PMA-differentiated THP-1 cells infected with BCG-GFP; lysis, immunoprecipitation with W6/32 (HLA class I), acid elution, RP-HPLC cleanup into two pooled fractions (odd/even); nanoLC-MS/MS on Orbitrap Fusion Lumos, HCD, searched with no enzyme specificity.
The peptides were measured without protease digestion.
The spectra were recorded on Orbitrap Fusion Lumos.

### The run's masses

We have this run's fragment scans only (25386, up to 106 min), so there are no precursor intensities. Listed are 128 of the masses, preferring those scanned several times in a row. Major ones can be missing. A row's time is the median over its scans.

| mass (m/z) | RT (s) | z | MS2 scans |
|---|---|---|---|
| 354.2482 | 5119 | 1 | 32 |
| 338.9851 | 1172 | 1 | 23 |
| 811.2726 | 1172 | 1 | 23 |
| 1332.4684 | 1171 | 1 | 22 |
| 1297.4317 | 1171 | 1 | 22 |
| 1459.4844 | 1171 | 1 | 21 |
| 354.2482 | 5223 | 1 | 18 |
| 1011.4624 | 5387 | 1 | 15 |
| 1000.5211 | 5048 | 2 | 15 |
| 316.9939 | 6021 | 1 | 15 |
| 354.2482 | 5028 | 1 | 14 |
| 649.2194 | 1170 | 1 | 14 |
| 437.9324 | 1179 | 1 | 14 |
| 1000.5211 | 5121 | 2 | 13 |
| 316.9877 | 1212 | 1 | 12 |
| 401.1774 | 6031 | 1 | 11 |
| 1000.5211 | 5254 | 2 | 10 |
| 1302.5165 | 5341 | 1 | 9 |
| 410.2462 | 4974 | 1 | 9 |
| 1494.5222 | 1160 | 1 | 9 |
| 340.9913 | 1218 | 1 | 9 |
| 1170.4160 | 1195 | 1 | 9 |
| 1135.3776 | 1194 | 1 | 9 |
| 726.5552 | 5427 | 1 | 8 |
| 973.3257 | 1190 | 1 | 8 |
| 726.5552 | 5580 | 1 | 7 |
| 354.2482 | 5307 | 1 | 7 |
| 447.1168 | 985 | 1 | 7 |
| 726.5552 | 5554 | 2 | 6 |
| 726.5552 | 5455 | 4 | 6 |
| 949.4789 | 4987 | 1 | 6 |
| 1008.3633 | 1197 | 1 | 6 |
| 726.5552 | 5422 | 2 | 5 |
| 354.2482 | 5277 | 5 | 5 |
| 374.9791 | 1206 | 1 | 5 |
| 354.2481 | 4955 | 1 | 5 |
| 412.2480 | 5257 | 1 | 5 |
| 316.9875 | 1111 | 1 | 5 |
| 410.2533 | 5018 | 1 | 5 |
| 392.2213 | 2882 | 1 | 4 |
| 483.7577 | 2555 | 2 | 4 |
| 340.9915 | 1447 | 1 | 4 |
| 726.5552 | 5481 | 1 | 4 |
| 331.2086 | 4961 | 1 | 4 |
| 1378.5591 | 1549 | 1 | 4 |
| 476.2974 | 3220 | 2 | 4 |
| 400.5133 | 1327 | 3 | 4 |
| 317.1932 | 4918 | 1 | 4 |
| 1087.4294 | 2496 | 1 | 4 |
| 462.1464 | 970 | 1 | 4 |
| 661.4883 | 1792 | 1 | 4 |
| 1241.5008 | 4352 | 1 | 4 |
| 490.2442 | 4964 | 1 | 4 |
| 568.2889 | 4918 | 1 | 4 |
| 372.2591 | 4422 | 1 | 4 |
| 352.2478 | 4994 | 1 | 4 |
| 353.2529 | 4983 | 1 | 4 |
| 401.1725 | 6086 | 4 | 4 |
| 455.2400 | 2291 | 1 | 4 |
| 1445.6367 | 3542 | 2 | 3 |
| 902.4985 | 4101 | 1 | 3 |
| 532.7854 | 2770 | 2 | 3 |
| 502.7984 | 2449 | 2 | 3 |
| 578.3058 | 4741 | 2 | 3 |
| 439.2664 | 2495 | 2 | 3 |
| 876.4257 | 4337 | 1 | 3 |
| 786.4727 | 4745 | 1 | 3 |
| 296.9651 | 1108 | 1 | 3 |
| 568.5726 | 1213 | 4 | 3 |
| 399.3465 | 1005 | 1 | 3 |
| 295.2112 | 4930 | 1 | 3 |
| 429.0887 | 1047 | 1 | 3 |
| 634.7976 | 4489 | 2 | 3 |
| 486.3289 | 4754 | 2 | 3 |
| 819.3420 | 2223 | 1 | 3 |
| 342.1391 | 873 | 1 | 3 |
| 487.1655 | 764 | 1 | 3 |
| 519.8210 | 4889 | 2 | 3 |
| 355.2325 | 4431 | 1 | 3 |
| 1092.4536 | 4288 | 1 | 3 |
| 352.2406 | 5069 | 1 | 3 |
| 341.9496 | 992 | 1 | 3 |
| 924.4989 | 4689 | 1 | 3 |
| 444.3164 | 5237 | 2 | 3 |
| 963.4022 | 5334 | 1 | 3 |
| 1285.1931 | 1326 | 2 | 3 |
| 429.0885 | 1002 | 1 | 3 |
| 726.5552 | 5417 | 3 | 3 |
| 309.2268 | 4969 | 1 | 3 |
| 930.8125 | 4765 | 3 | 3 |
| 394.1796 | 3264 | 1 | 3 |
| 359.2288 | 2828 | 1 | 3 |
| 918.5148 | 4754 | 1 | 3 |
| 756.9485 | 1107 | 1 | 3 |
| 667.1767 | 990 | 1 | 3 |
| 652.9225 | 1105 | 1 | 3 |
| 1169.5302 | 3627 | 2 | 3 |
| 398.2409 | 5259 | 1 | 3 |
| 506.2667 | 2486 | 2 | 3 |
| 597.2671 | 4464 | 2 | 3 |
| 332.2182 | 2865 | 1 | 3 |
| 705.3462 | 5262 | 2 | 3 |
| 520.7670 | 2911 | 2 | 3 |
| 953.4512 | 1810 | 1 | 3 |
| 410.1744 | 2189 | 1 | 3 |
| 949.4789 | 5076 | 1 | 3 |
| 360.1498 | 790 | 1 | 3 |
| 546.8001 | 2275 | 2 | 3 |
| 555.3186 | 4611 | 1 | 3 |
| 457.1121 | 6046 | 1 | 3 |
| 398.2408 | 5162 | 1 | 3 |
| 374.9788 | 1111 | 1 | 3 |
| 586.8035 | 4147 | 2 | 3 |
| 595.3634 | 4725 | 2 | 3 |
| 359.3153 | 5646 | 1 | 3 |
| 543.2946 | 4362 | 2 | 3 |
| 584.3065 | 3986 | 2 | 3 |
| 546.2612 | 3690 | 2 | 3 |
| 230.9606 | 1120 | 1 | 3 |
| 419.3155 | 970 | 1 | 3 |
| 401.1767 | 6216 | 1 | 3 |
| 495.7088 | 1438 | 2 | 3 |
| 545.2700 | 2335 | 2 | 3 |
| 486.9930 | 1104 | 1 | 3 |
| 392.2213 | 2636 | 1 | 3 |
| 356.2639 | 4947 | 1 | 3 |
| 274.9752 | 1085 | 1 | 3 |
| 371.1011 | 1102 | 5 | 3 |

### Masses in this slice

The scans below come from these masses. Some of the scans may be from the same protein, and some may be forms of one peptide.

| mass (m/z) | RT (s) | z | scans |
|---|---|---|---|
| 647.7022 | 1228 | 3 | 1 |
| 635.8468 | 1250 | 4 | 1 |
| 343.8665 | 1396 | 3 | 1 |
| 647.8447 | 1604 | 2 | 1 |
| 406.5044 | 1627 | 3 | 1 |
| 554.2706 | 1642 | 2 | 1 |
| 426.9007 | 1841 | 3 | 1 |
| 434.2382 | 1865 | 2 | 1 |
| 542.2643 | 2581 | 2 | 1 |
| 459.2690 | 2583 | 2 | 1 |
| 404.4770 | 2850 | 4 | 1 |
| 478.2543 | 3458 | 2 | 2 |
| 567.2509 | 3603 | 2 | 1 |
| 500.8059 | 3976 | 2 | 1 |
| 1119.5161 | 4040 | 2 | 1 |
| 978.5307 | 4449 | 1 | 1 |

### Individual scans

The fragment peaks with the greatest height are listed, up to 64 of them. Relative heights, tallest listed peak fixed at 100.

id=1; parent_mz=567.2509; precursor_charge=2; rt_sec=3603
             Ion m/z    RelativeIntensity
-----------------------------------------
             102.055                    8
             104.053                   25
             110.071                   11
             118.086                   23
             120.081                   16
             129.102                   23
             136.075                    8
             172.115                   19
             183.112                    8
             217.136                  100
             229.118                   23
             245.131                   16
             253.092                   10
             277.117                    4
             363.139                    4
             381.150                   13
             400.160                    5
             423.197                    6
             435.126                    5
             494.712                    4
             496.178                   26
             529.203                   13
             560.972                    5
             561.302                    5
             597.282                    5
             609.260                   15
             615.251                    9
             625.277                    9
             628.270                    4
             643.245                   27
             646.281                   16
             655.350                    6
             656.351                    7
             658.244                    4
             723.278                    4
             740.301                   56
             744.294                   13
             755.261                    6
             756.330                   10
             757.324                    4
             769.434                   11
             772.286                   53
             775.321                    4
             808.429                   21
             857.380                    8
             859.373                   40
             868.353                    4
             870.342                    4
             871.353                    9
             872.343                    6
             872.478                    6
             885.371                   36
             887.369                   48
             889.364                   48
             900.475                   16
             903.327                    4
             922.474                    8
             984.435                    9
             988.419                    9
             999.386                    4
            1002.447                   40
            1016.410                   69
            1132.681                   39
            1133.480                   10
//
Annotated peaks:
102.055 → immonium E
104.053 → immonium M
110.071 → immonium H
118.086 → y1
120.081 → immonium F
217.136 → a2
229.118 → y2-H2O
245.131 → b2
253.092 → int HD
277.117 → int FE
363.139 → int NEH-H2O
381.150 → int NEH
400.160 → int HDF
496.178 → int NEHD
529.203 → int EHDF
597.282 → a5
625.277 → b5
628.270 → y5-H2O
646.281 → y5
723.278 → b6-NH3
740.301 → b6
775.321 → y6
859.373 → a7
870.342 → b7-NH3
871.353 → y7-H2O
872.343 → y7-NH3
887.369 → b7
889.364 → y7
984.435 → y8-H2O
988.419 → a8
999.386 → b8-NH3
1002.447 → y8
1016.410 → b8
Plausible peptides:
  MLNEHDFEV [0.99]
From: Breast cancer type 1 susceptibility protein (BRCA1, P38398, Homo sapiens)

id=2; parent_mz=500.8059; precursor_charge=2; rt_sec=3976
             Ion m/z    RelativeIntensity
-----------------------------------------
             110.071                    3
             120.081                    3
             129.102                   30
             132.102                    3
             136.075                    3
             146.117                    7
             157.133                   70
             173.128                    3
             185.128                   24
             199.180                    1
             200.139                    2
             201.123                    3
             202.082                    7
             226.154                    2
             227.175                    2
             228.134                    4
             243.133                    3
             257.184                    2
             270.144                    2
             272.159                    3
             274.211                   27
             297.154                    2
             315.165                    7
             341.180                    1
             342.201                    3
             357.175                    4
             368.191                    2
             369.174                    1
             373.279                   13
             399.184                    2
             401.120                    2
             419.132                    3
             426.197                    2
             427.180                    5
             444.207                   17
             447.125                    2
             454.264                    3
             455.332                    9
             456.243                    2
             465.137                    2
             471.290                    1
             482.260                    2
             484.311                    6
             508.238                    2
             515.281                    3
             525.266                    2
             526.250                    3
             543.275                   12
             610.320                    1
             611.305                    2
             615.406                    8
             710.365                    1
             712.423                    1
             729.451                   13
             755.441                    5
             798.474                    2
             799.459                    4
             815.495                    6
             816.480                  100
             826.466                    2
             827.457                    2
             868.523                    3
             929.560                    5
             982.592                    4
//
Annotated peaks: none
Plausible peptides: not identified

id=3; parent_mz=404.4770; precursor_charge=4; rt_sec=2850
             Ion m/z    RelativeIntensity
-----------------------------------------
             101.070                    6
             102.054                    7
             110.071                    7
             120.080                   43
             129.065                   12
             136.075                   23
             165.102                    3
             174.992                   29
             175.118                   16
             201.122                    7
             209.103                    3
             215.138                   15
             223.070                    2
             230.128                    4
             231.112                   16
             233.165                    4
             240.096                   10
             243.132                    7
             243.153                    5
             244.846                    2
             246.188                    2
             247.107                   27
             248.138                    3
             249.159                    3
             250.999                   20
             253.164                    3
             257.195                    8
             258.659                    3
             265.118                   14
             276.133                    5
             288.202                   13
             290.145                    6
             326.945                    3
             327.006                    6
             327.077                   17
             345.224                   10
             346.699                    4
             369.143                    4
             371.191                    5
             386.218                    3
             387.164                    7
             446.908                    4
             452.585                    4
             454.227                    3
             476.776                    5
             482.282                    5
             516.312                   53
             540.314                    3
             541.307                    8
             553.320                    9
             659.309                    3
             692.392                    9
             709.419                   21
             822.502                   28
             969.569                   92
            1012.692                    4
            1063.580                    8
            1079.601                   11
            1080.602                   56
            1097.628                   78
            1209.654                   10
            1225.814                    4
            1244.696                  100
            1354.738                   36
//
Annotated peaks:
101.070 → immonium Q
102.054 → immonium E
110.071 → immonium H
120.080 → immonium F
175.118 → y1
209.103 → int AH
215.138 → a2
243.132 → b2
248.138 → int QF-CO
276.133 → int QF
345.224 → y3
346.699 → y6-NH3^2+
371.191 → b3
476.776 → y8-NH3^2+
482.282 → y4
553.320 → y5
692.392 → y6-NH3
709.419 → y6
822.502 → y7
969.569 → y8
1080.602 → y9-NH3
1097.628 → y9
1244.696 → y10
Plausible peptides:
  LEQFQFIRAHAVR [0.99]
From: Heparan sulfate 2-O-sulfotransferase 1 (HS2ST1, Q7LGA3, Homo sapiens)

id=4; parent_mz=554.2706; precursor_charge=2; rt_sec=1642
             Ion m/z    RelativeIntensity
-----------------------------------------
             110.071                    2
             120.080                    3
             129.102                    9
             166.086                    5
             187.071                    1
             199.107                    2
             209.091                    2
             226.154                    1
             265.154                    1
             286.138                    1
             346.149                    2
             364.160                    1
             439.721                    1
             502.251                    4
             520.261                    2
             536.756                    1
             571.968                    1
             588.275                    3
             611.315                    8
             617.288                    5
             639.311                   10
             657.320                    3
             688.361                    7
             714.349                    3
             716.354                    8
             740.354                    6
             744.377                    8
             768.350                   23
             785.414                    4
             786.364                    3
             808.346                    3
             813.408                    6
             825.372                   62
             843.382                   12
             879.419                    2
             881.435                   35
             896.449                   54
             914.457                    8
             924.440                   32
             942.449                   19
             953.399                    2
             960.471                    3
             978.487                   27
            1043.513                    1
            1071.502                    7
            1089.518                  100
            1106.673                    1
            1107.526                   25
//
Annotated peaks:
110.071 → immonium H
120.080 → immonium F
166.086 → y1
187.071 → int EG
199.107 → a2
209.091 → b2-H2O
265.154 → y2
286.138 → int EGV
346.149 → b3-H2O
364.160 → b3
502.251 → b4-H2O
520.261 → b4
588.275 → y5
639.311 → b5-H2O
657.320 → b5
744.377 → y6
768.350 → b6-H2O
786.364 → b6
825.372 → b7-H2O
843.382 → b7
881.435 → y7
914.457 → a8
924.440 → b8-H2O
942.449 → b8
960.471 → y8-H2O
978.487 → y8
1107.526 → precursor
Plausible peptides:
  EPHRHEGVF [0.99]
From: RNA 2'-O-methyltransferase FBLL1 (FBLL1, A6NHQ2, Homo sapiens) (or a close relative)

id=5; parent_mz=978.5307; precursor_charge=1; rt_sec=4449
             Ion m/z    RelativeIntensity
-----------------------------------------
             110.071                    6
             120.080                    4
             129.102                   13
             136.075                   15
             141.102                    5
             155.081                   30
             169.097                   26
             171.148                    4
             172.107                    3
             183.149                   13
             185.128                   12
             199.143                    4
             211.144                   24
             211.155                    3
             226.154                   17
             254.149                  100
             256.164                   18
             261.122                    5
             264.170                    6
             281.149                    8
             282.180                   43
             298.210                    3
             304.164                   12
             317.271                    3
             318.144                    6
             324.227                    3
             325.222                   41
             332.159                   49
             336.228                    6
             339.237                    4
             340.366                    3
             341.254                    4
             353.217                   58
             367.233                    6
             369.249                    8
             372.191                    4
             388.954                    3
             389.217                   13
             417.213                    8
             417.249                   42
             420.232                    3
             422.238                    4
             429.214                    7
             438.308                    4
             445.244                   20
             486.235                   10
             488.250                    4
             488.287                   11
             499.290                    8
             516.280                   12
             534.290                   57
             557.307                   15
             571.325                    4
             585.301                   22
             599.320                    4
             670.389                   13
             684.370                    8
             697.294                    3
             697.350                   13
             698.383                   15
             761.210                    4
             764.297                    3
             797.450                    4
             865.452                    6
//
Annotated peaks:
136.075 → immonium Y
183.149 → a2
211.144 → b2
254.149 → int PGV
256.164 → int GVV
281.149 → y2
282.180 → b3
318.144 → int YPG
332.159 → int PAY
353.217 → int PGVV
417.213 → int YPGV
417.249 → a4
429.214 → int PAYP
445.244 → b4
486.235 → int PAYPG
534.290 → y5
571.325 → a6
585.301 → int PAYPGV
599.320 → b6
670.389 → a7
697.350 → y6
698.383 → b7
797.450 → b8
865.452 → y8
Plausible peptides:
  IPAYPGVVY [0.99]
From: RNA binding protein fox-1 homolog 2 (RBFOX2, O43251, Homo sapiens)

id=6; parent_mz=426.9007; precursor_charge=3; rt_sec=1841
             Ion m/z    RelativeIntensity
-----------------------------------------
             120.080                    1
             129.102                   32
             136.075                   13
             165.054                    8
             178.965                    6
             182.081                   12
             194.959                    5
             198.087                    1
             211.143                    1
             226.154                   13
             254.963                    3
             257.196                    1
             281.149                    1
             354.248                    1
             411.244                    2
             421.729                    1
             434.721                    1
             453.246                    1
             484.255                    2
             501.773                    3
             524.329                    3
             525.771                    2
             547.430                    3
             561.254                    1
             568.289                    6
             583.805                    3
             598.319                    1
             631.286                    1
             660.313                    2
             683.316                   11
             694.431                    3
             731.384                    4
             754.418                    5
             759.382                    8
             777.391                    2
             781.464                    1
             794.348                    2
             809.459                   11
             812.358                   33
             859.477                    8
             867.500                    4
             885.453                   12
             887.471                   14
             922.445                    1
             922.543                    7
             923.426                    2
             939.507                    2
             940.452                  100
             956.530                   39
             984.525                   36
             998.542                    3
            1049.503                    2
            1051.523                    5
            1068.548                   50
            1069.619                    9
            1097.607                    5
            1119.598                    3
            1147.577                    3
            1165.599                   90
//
Annotated peaks:
136.075 → immonium Y
182.081 → y1
211.143 → b2
226.154 → int PK
257.196 → int KK
281.149 → y2
354.248 → int PKK
525.771 → y8-H2O^2+
568.289 → y4
598.319 → int PKKED
683.316 → y5
754.418 → int PKKEDR
794.348 → y6-H2O
812.358 → y6
867.500 → b7
922.445 → y7-H2O
923.426 → y7-NH3
940.452 → y7
998.542 → b8
1051.523 → y8-NH3
1068.548 → y8
1069.619 → a9
1097.607 → b9
1165.599 → y9
Plausible peptides:
  LPKKEDRMVY [0.99]
From: DNA excision repair protein ERCC-6-like 2 (ERCC6L2, Q5T890, Homo sapiens)

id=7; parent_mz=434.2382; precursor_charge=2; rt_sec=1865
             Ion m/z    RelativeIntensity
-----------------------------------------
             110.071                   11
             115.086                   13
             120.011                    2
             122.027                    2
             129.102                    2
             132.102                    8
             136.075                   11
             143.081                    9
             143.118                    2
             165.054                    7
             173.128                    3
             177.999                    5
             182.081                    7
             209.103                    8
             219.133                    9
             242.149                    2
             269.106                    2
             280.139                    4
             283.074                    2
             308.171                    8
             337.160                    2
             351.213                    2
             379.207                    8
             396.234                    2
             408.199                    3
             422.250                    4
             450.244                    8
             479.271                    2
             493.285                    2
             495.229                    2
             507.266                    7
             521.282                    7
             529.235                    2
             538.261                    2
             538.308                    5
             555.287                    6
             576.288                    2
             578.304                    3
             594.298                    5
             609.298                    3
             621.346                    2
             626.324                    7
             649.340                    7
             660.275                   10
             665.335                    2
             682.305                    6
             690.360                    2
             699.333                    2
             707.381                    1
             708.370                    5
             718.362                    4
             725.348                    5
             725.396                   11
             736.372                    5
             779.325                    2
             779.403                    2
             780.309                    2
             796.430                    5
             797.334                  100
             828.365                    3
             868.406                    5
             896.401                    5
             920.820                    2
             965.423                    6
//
Annotated peaks:
110.071 → immonium H
115.086 → a2
132.102 → y1
143.081 → b2
219.133 → y2
242.149 → b3
280.139 → int AHA
308.171 → int VAH
337.160 → int HAQ
379.207 → int AVAH
408.199 → int AHAQ
422.250 → a5
450.244 → b5
493.285 → a6
521.282 → b6
538.261 → y5-NH3
555.287 → y5
609.298 → y6-NH3
621.346 → a7
626.324 → y6
649.340 → b7
707.381 → y7-H2O
708.370 → y7-NH3
718.362 → b8-H2O
725.396 → y7
736.372 → b8
779.403 → y8-NH3
796.430 → y8
Plausible peptides:
  AAVAHAQSL [0.99]
From: 2-oxoglutarate dehydrogenase complex component E1 (OGDH, Q02218, Homo sapiens)

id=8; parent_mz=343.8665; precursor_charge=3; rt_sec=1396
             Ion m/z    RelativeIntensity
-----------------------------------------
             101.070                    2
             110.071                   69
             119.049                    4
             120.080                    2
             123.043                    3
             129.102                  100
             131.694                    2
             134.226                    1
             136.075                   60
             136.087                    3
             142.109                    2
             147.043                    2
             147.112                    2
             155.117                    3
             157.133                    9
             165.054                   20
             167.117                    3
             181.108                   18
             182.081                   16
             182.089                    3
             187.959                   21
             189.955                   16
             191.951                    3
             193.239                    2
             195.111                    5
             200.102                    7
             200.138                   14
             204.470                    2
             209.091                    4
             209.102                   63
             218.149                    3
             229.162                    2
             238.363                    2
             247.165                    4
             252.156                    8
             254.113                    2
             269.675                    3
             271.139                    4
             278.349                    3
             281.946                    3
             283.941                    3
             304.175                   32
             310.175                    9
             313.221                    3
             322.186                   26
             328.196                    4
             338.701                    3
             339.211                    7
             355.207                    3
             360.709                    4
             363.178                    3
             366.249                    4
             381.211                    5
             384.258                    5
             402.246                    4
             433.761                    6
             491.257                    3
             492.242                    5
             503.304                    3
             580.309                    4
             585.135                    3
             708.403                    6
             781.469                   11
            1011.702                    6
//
Annotated peaks:
101.070 → immonium Q
110.071 → immonium H
136.075 → immonium Y
181.108 → a2
182.081 → y1
200.102 → int AQ
200.138 → int KA
209.102 → b2
252.156 → b5-H2O^2+
271.139 → int AQA
304.175 → b3-H2O
310.175 → y2
313.221 → int AIK
322.186 → b3
328.196 → int KAQ
360.709 → b7^2+
381.211 → y3
384.258 → int AIKA
491.257 → y4-H2O
492.242 → y4-NH3
503.304 → b5-H2O
580.309 → y5
708.403 → y6
Plausible peptides:
  HAIKAQAKY [0.98]
From: Ankyrin repeat and SOCS box protein 3 (ASB3, Q9Y575, Homo sapiens)

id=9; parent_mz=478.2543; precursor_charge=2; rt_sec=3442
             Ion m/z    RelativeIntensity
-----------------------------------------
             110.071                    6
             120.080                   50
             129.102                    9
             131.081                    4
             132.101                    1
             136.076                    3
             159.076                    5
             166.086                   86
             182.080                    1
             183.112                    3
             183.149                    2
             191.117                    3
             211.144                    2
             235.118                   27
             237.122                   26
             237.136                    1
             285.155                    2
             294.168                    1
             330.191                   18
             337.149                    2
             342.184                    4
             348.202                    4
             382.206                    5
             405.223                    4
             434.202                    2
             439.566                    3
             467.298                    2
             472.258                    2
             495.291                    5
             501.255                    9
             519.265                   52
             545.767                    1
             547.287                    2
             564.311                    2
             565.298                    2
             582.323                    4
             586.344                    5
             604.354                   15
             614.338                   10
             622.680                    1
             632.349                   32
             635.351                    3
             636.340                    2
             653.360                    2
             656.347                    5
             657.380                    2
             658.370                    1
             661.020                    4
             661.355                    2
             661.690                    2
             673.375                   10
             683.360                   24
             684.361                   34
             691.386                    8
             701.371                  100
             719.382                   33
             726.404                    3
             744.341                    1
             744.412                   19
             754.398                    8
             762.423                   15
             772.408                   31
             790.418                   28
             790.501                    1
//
Annotated peaks:
110.071 → immonium H
120.080 → immonium F
131.081 → int SA-CO
159.076 → int SA
166.086 → y1
183.149 → int PL-CO
211.144 → int PL
235.118 → b2
237.122 → y2
285.155 → int LGN
330.191 → b3-H2O
348.202 → b3
382.206 → int PLGN
405.223 → b4
495.291 → int PLGNL
501.255 → b5-H2O
519.265 → b5
582.323 → int PLGNLS
604.354 → a6
614.338 → b6-H2O
632.349 → b6
691.386 → a7
701.371 → b7-H2O
719.382 → b7
762.423 → a8
772.408 → b8-H2O
790.418 → b8
Plausible peptides:
  HPLGNLSAF [0.99]
From: SID1 transmembrane family member 2 (SIDT2, Q8NBJ9, Homo sapiens)

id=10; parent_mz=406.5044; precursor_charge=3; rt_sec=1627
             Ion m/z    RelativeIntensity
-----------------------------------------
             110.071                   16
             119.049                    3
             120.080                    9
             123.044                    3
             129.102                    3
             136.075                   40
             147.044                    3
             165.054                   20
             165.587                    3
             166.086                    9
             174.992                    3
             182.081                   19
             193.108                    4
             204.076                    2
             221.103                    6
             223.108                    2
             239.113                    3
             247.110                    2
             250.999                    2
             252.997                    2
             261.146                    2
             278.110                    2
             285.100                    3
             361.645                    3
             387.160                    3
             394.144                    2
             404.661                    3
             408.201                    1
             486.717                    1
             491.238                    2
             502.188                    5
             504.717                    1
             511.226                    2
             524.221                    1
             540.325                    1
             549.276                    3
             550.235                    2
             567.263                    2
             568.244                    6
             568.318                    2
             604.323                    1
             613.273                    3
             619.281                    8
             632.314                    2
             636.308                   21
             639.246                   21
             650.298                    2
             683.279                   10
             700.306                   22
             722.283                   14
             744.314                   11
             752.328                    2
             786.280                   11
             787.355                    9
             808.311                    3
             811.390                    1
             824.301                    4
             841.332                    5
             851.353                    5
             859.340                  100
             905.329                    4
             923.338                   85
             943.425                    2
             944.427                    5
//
Annotated peaks:
110.071 → immonium H
136.075 → immonium Y
182.081 → y1
221.103 → b2-CH4SO
285.100 → b2
387.160 → int DRD
404.661 → b6^2+
502.188 → int DRDD
524.221 → int HDRD
744.314 → b6-CH4SO
808.311 → b6
859.340 → b7-CH4SO
905.329 → b7-H2O
923.338 → b7
Plausible peptides:
  HM(+15.99)HDRDDLY [0.95]
From: FACT complex subunit SPT16 (SUPT16H, Q9Y5B9, Homo sapiens)

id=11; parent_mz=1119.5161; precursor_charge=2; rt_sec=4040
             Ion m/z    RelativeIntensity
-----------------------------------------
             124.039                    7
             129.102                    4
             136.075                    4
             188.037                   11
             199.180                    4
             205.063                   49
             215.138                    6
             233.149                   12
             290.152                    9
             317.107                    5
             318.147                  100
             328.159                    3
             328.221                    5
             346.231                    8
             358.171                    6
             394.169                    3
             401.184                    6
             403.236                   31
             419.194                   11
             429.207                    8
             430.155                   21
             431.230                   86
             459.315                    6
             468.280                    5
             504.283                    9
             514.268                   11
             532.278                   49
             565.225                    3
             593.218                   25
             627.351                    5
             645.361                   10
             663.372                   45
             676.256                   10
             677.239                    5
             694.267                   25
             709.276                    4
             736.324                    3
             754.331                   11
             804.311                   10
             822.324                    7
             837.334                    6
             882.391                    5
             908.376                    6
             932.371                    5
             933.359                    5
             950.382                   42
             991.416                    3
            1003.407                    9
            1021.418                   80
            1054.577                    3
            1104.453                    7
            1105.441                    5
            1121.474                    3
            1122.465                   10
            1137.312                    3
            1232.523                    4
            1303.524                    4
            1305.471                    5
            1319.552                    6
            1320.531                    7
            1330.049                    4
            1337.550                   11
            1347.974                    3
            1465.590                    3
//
Annotated peaks: none
Plausible peptides: no confident match

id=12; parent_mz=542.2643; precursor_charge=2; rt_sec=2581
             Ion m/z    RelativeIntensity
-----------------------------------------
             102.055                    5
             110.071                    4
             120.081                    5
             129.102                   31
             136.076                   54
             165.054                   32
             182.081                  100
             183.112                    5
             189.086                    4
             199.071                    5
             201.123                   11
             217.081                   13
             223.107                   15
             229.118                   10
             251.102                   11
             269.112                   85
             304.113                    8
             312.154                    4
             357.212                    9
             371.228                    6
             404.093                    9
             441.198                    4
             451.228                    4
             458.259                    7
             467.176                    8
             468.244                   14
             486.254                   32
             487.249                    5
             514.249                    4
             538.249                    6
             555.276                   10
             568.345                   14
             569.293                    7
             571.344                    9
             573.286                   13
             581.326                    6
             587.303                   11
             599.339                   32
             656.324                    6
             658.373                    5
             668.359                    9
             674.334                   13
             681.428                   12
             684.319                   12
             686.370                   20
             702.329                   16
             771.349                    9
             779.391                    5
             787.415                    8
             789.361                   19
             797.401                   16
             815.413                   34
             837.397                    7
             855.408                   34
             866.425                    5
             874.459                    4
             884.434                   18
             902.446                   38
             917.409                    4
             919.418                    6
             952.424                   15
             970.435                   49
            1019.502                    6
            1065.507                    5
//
Annotated peaks:
102.055 → immonium E
136.076 → immonium Y
182.081 → y1
189.086 → int SE-CO
199.071 → int SE-H2O
201.123 → a2
217.081 → int SE
229.118 → b2
251.102 → y2-H2O
269.112 → y2
304.113 → int SES
357.212 → b3
371.228 → int KEL
458.259 → a4
467.176 → y4-H2O
468.244 → b4-H2O
486.254 → b4
571.344 → a5
581.326 → b5-H2O
599.339 → b5
658.373 → a6
668.359 → b6-H2O
686.370 → b6
787.415 → a7
797.401 → b7-H2O
815.413 → b7
837.397 → y7-H2O
855.408 → y7
884.434 → b8-H2O
902.446 → b8
952.424 → y8-H2O
970.435 → y8
Plausible peptides:
  LDKELSESY [0.99]
From: Protein TASOR (TASOR, Q9UK61, Homo sapiens)

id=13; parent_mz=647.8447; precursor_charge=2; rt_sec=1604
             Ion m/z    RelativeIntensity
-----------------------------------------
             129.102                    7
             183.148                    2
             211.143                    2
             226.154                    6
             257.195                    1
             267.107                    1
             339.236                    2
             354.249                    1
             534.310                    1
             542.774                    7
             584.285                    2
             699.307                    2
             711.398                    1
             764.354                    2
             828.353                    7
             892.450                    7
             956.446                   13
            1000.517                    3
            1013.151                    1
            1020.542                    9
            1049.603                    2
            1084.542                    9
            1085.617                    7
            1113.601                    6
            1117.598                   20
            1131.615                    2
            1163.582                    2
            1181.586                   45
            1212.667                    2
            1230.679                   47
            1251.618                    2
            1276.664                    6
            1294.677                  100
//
Compared with scan 6, the neutral mass is about 15.99 Da heavier. Recurring here: scan 6's b2. Moved by the same mass: scan 6's b9 to 1113.601, y4 to 584.285, y5 to 699.307, y6 to 828.353, y7 to 956.446.
Annotated peaks:
183.148 → a2
211.143 → b2
339.236 → b3
354.249 → int PKK
542.774 → y8^2+
584.285 → y4
699.307 → y5
711.398 → b6
764.354 → y6-CH4SO
828.353 → y6
892.450 → y7-CH4SO
956.446 → y7
1020.542 → y8-CH4SO
1049.603 → b9-CH4SO
1084.542 → y8
1113.601 → b9
1117.598 → y9-CH4SO
1163.582 → y9-H2O
1181.586 → y9
1294.677 → precursor
Plausible peptides:
  LPKKEDRM(+15.99)VY [0.99]
From: DNA excision repair protein ERCC-6-like 2 (ERCC6L2, Q5T890, Homo sapiens)

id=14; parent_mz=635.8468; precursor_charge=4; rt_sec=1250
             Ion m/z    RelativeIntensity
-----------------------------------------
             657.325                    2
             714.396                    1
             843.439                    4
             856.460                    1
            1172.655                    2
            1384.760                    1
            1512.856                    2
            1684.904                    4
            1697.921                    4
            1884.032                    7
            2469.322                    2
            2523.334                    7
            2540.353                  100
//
Annotated peaks:
657.325 → b6
714.396 → y6
843.439 → y7
856.460 → b8
1384.760 → y12
1512.856 → y13
1684.904 → y15
1697.921 → b16
1884.032 → y17
2540.353 → precursor
Plausible peptides:
  RKAEGDAKGDKAKVKDEPQRRSA [0.90]
From: Non-histone chromosomal protein HMG-17 (HMGN2, P05204, Homo sapiens)

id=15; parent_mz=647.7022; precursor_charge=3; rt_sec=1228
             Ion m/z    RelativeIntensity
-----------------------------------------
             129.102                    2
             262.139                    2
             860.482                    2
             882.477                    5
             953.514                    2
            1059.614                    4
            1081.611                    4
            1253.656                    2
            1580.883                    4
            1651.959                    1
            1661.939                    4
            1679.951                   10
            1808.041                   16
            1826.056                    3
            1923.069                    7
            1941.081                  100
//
Annotated peaks:
262.139 → y2
860.482 → y8
882.477 → b8
953.514 → b9
1059.614 → y10
1081.611 → b10
1253.656 → b12
1580.883 → b15
1651.959 → a16
1661.939 → b16-H2O
1679.951 → b16
1808.041 → b17
1941.081 → precursor
Plausible peptides:
  PKRKAEGDAKGDKAKVKD [0.90]
From: Non-histone chromosomal protein HMG-17 (HMGN2, P05204, Homo sapiens)

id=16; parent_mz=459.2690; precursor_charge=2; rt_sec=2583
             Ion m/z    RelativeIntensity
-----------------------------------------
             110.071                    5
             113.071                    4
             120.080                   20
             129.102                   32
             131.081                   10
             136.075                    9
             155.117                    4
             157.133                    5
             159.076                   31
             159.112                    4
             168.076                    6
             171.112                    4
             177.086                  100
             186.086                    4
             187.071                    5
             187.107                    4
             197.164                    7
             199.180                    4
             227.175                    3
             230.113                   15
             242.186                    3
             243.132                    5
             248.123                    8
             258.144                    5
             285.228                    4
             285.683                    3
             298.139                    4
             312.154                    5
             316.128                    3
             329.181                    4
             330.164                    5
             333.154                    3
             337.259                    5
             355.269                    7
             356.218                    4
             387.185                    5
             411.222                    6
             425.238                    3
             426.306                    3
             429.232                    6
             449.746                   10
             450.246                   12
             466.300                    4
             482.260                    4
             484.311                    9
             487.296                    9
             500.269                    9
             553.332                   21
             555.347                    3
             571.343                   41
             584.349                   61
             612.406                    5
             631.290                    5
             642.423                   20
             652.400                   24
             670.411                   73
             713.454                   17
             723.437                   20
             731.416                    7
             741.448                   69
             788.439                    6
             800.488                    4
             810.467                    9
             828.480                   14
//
Annotated peaks:
159.076 → y2-H2O
159.112 → int SV-CO
171.112 → int VA
177.086 → y2
187.107 → int SV
199.180 → int LL-CO
227.175 → int LL
230.113 → y3-H2O
242.186 → b2
243.132 → int LE
248.123 → y3
258.144 → int SVA
312.154 → int LES-H2O
329.181 → y4-H2O
330.164 → int LES
337.259 → b3-H2O
355.269 → b3
356.218 → int LLE
387.185 → int ESVA
429.232 → int LESV
466.300 → b4-H2O
484.311 → b4
553.332 → b5-H2O
571.343 → b5
652.400 → b6-H2O
670.411 → b6
713.454 → a7
723.437 → b7-H2O
741.448 → b7
800.488 → a8
810.467 → b8-H2O
828.480 → b8
Plausible peptides:
  KLLESVASA [0.99]
From: Protein associated with UVRAG as autophagy enhancer (RUBCNL, Q9H714, Homo sapiens)

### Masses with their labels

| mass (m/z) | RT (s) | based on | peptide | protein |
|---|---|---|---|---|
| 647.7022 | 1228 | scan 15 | PKRKAEGDAKGDKAKVKD | HMGN2 |
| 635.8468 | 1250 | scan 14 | RKAEGDAKGDKAKVKDEPQRRSA | HMGN2 |
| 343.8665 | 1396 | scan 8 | HAIKAQAKY | ASB3 |
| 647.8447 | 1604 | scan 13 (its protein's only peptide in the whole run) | LPKKEDRM(+15.99)VY | ERCC6L2 (rests on one peptide) |
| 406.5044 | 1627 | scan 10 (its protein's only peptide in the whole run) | HM(+15.99)HDRDDLY | SUPT16H (rests on one peptide) |
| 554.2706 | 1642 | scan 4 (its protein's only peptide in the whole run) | EPHRHEGVF | FBLL1 (or a close relative) (rests on one peptide) |
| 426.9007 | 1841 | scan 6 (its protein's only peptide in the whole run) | LPKKEDRMVY | ERCC6L2 (rests on one peptide) |
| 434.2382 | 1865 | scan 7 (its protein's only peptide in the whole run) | AAVAHAQSL | OGDH (rests on one peptide) |
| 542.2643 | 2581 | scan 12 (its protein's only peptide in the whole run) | LDKELSESY | TASOR (rests on one peptide) |
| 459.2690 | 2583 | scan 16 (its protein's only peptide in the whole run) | KLLESVASA | RUBCNL (rests on one peptide) |
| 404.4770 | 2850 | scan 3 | LEQFQFIRAHAVR | HS2ST1 |
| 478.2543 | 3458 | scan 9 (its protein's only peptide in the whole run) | HPLGNLSAF | SIDT2 (rests on one peptide) |
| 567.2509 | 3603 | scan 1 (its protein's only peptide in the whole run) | MLNEHDFEV | BRCA1 (rests on one peptide) |
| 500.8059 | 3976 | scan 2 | unknown | - |
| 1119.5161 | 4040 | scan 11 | unknown | - |
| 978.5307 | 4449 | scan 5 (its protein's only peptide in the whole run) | IPAYPGVVY | RBFOX2 (rests on one peptide) |

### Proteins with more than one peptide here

- Scans 14 and 15: 2 peptides of Non-histone chromosomal protein HMG-17 (HMGN2, P05204, Homo sapiens). These scans cover residues 2-26 of its 90 residues.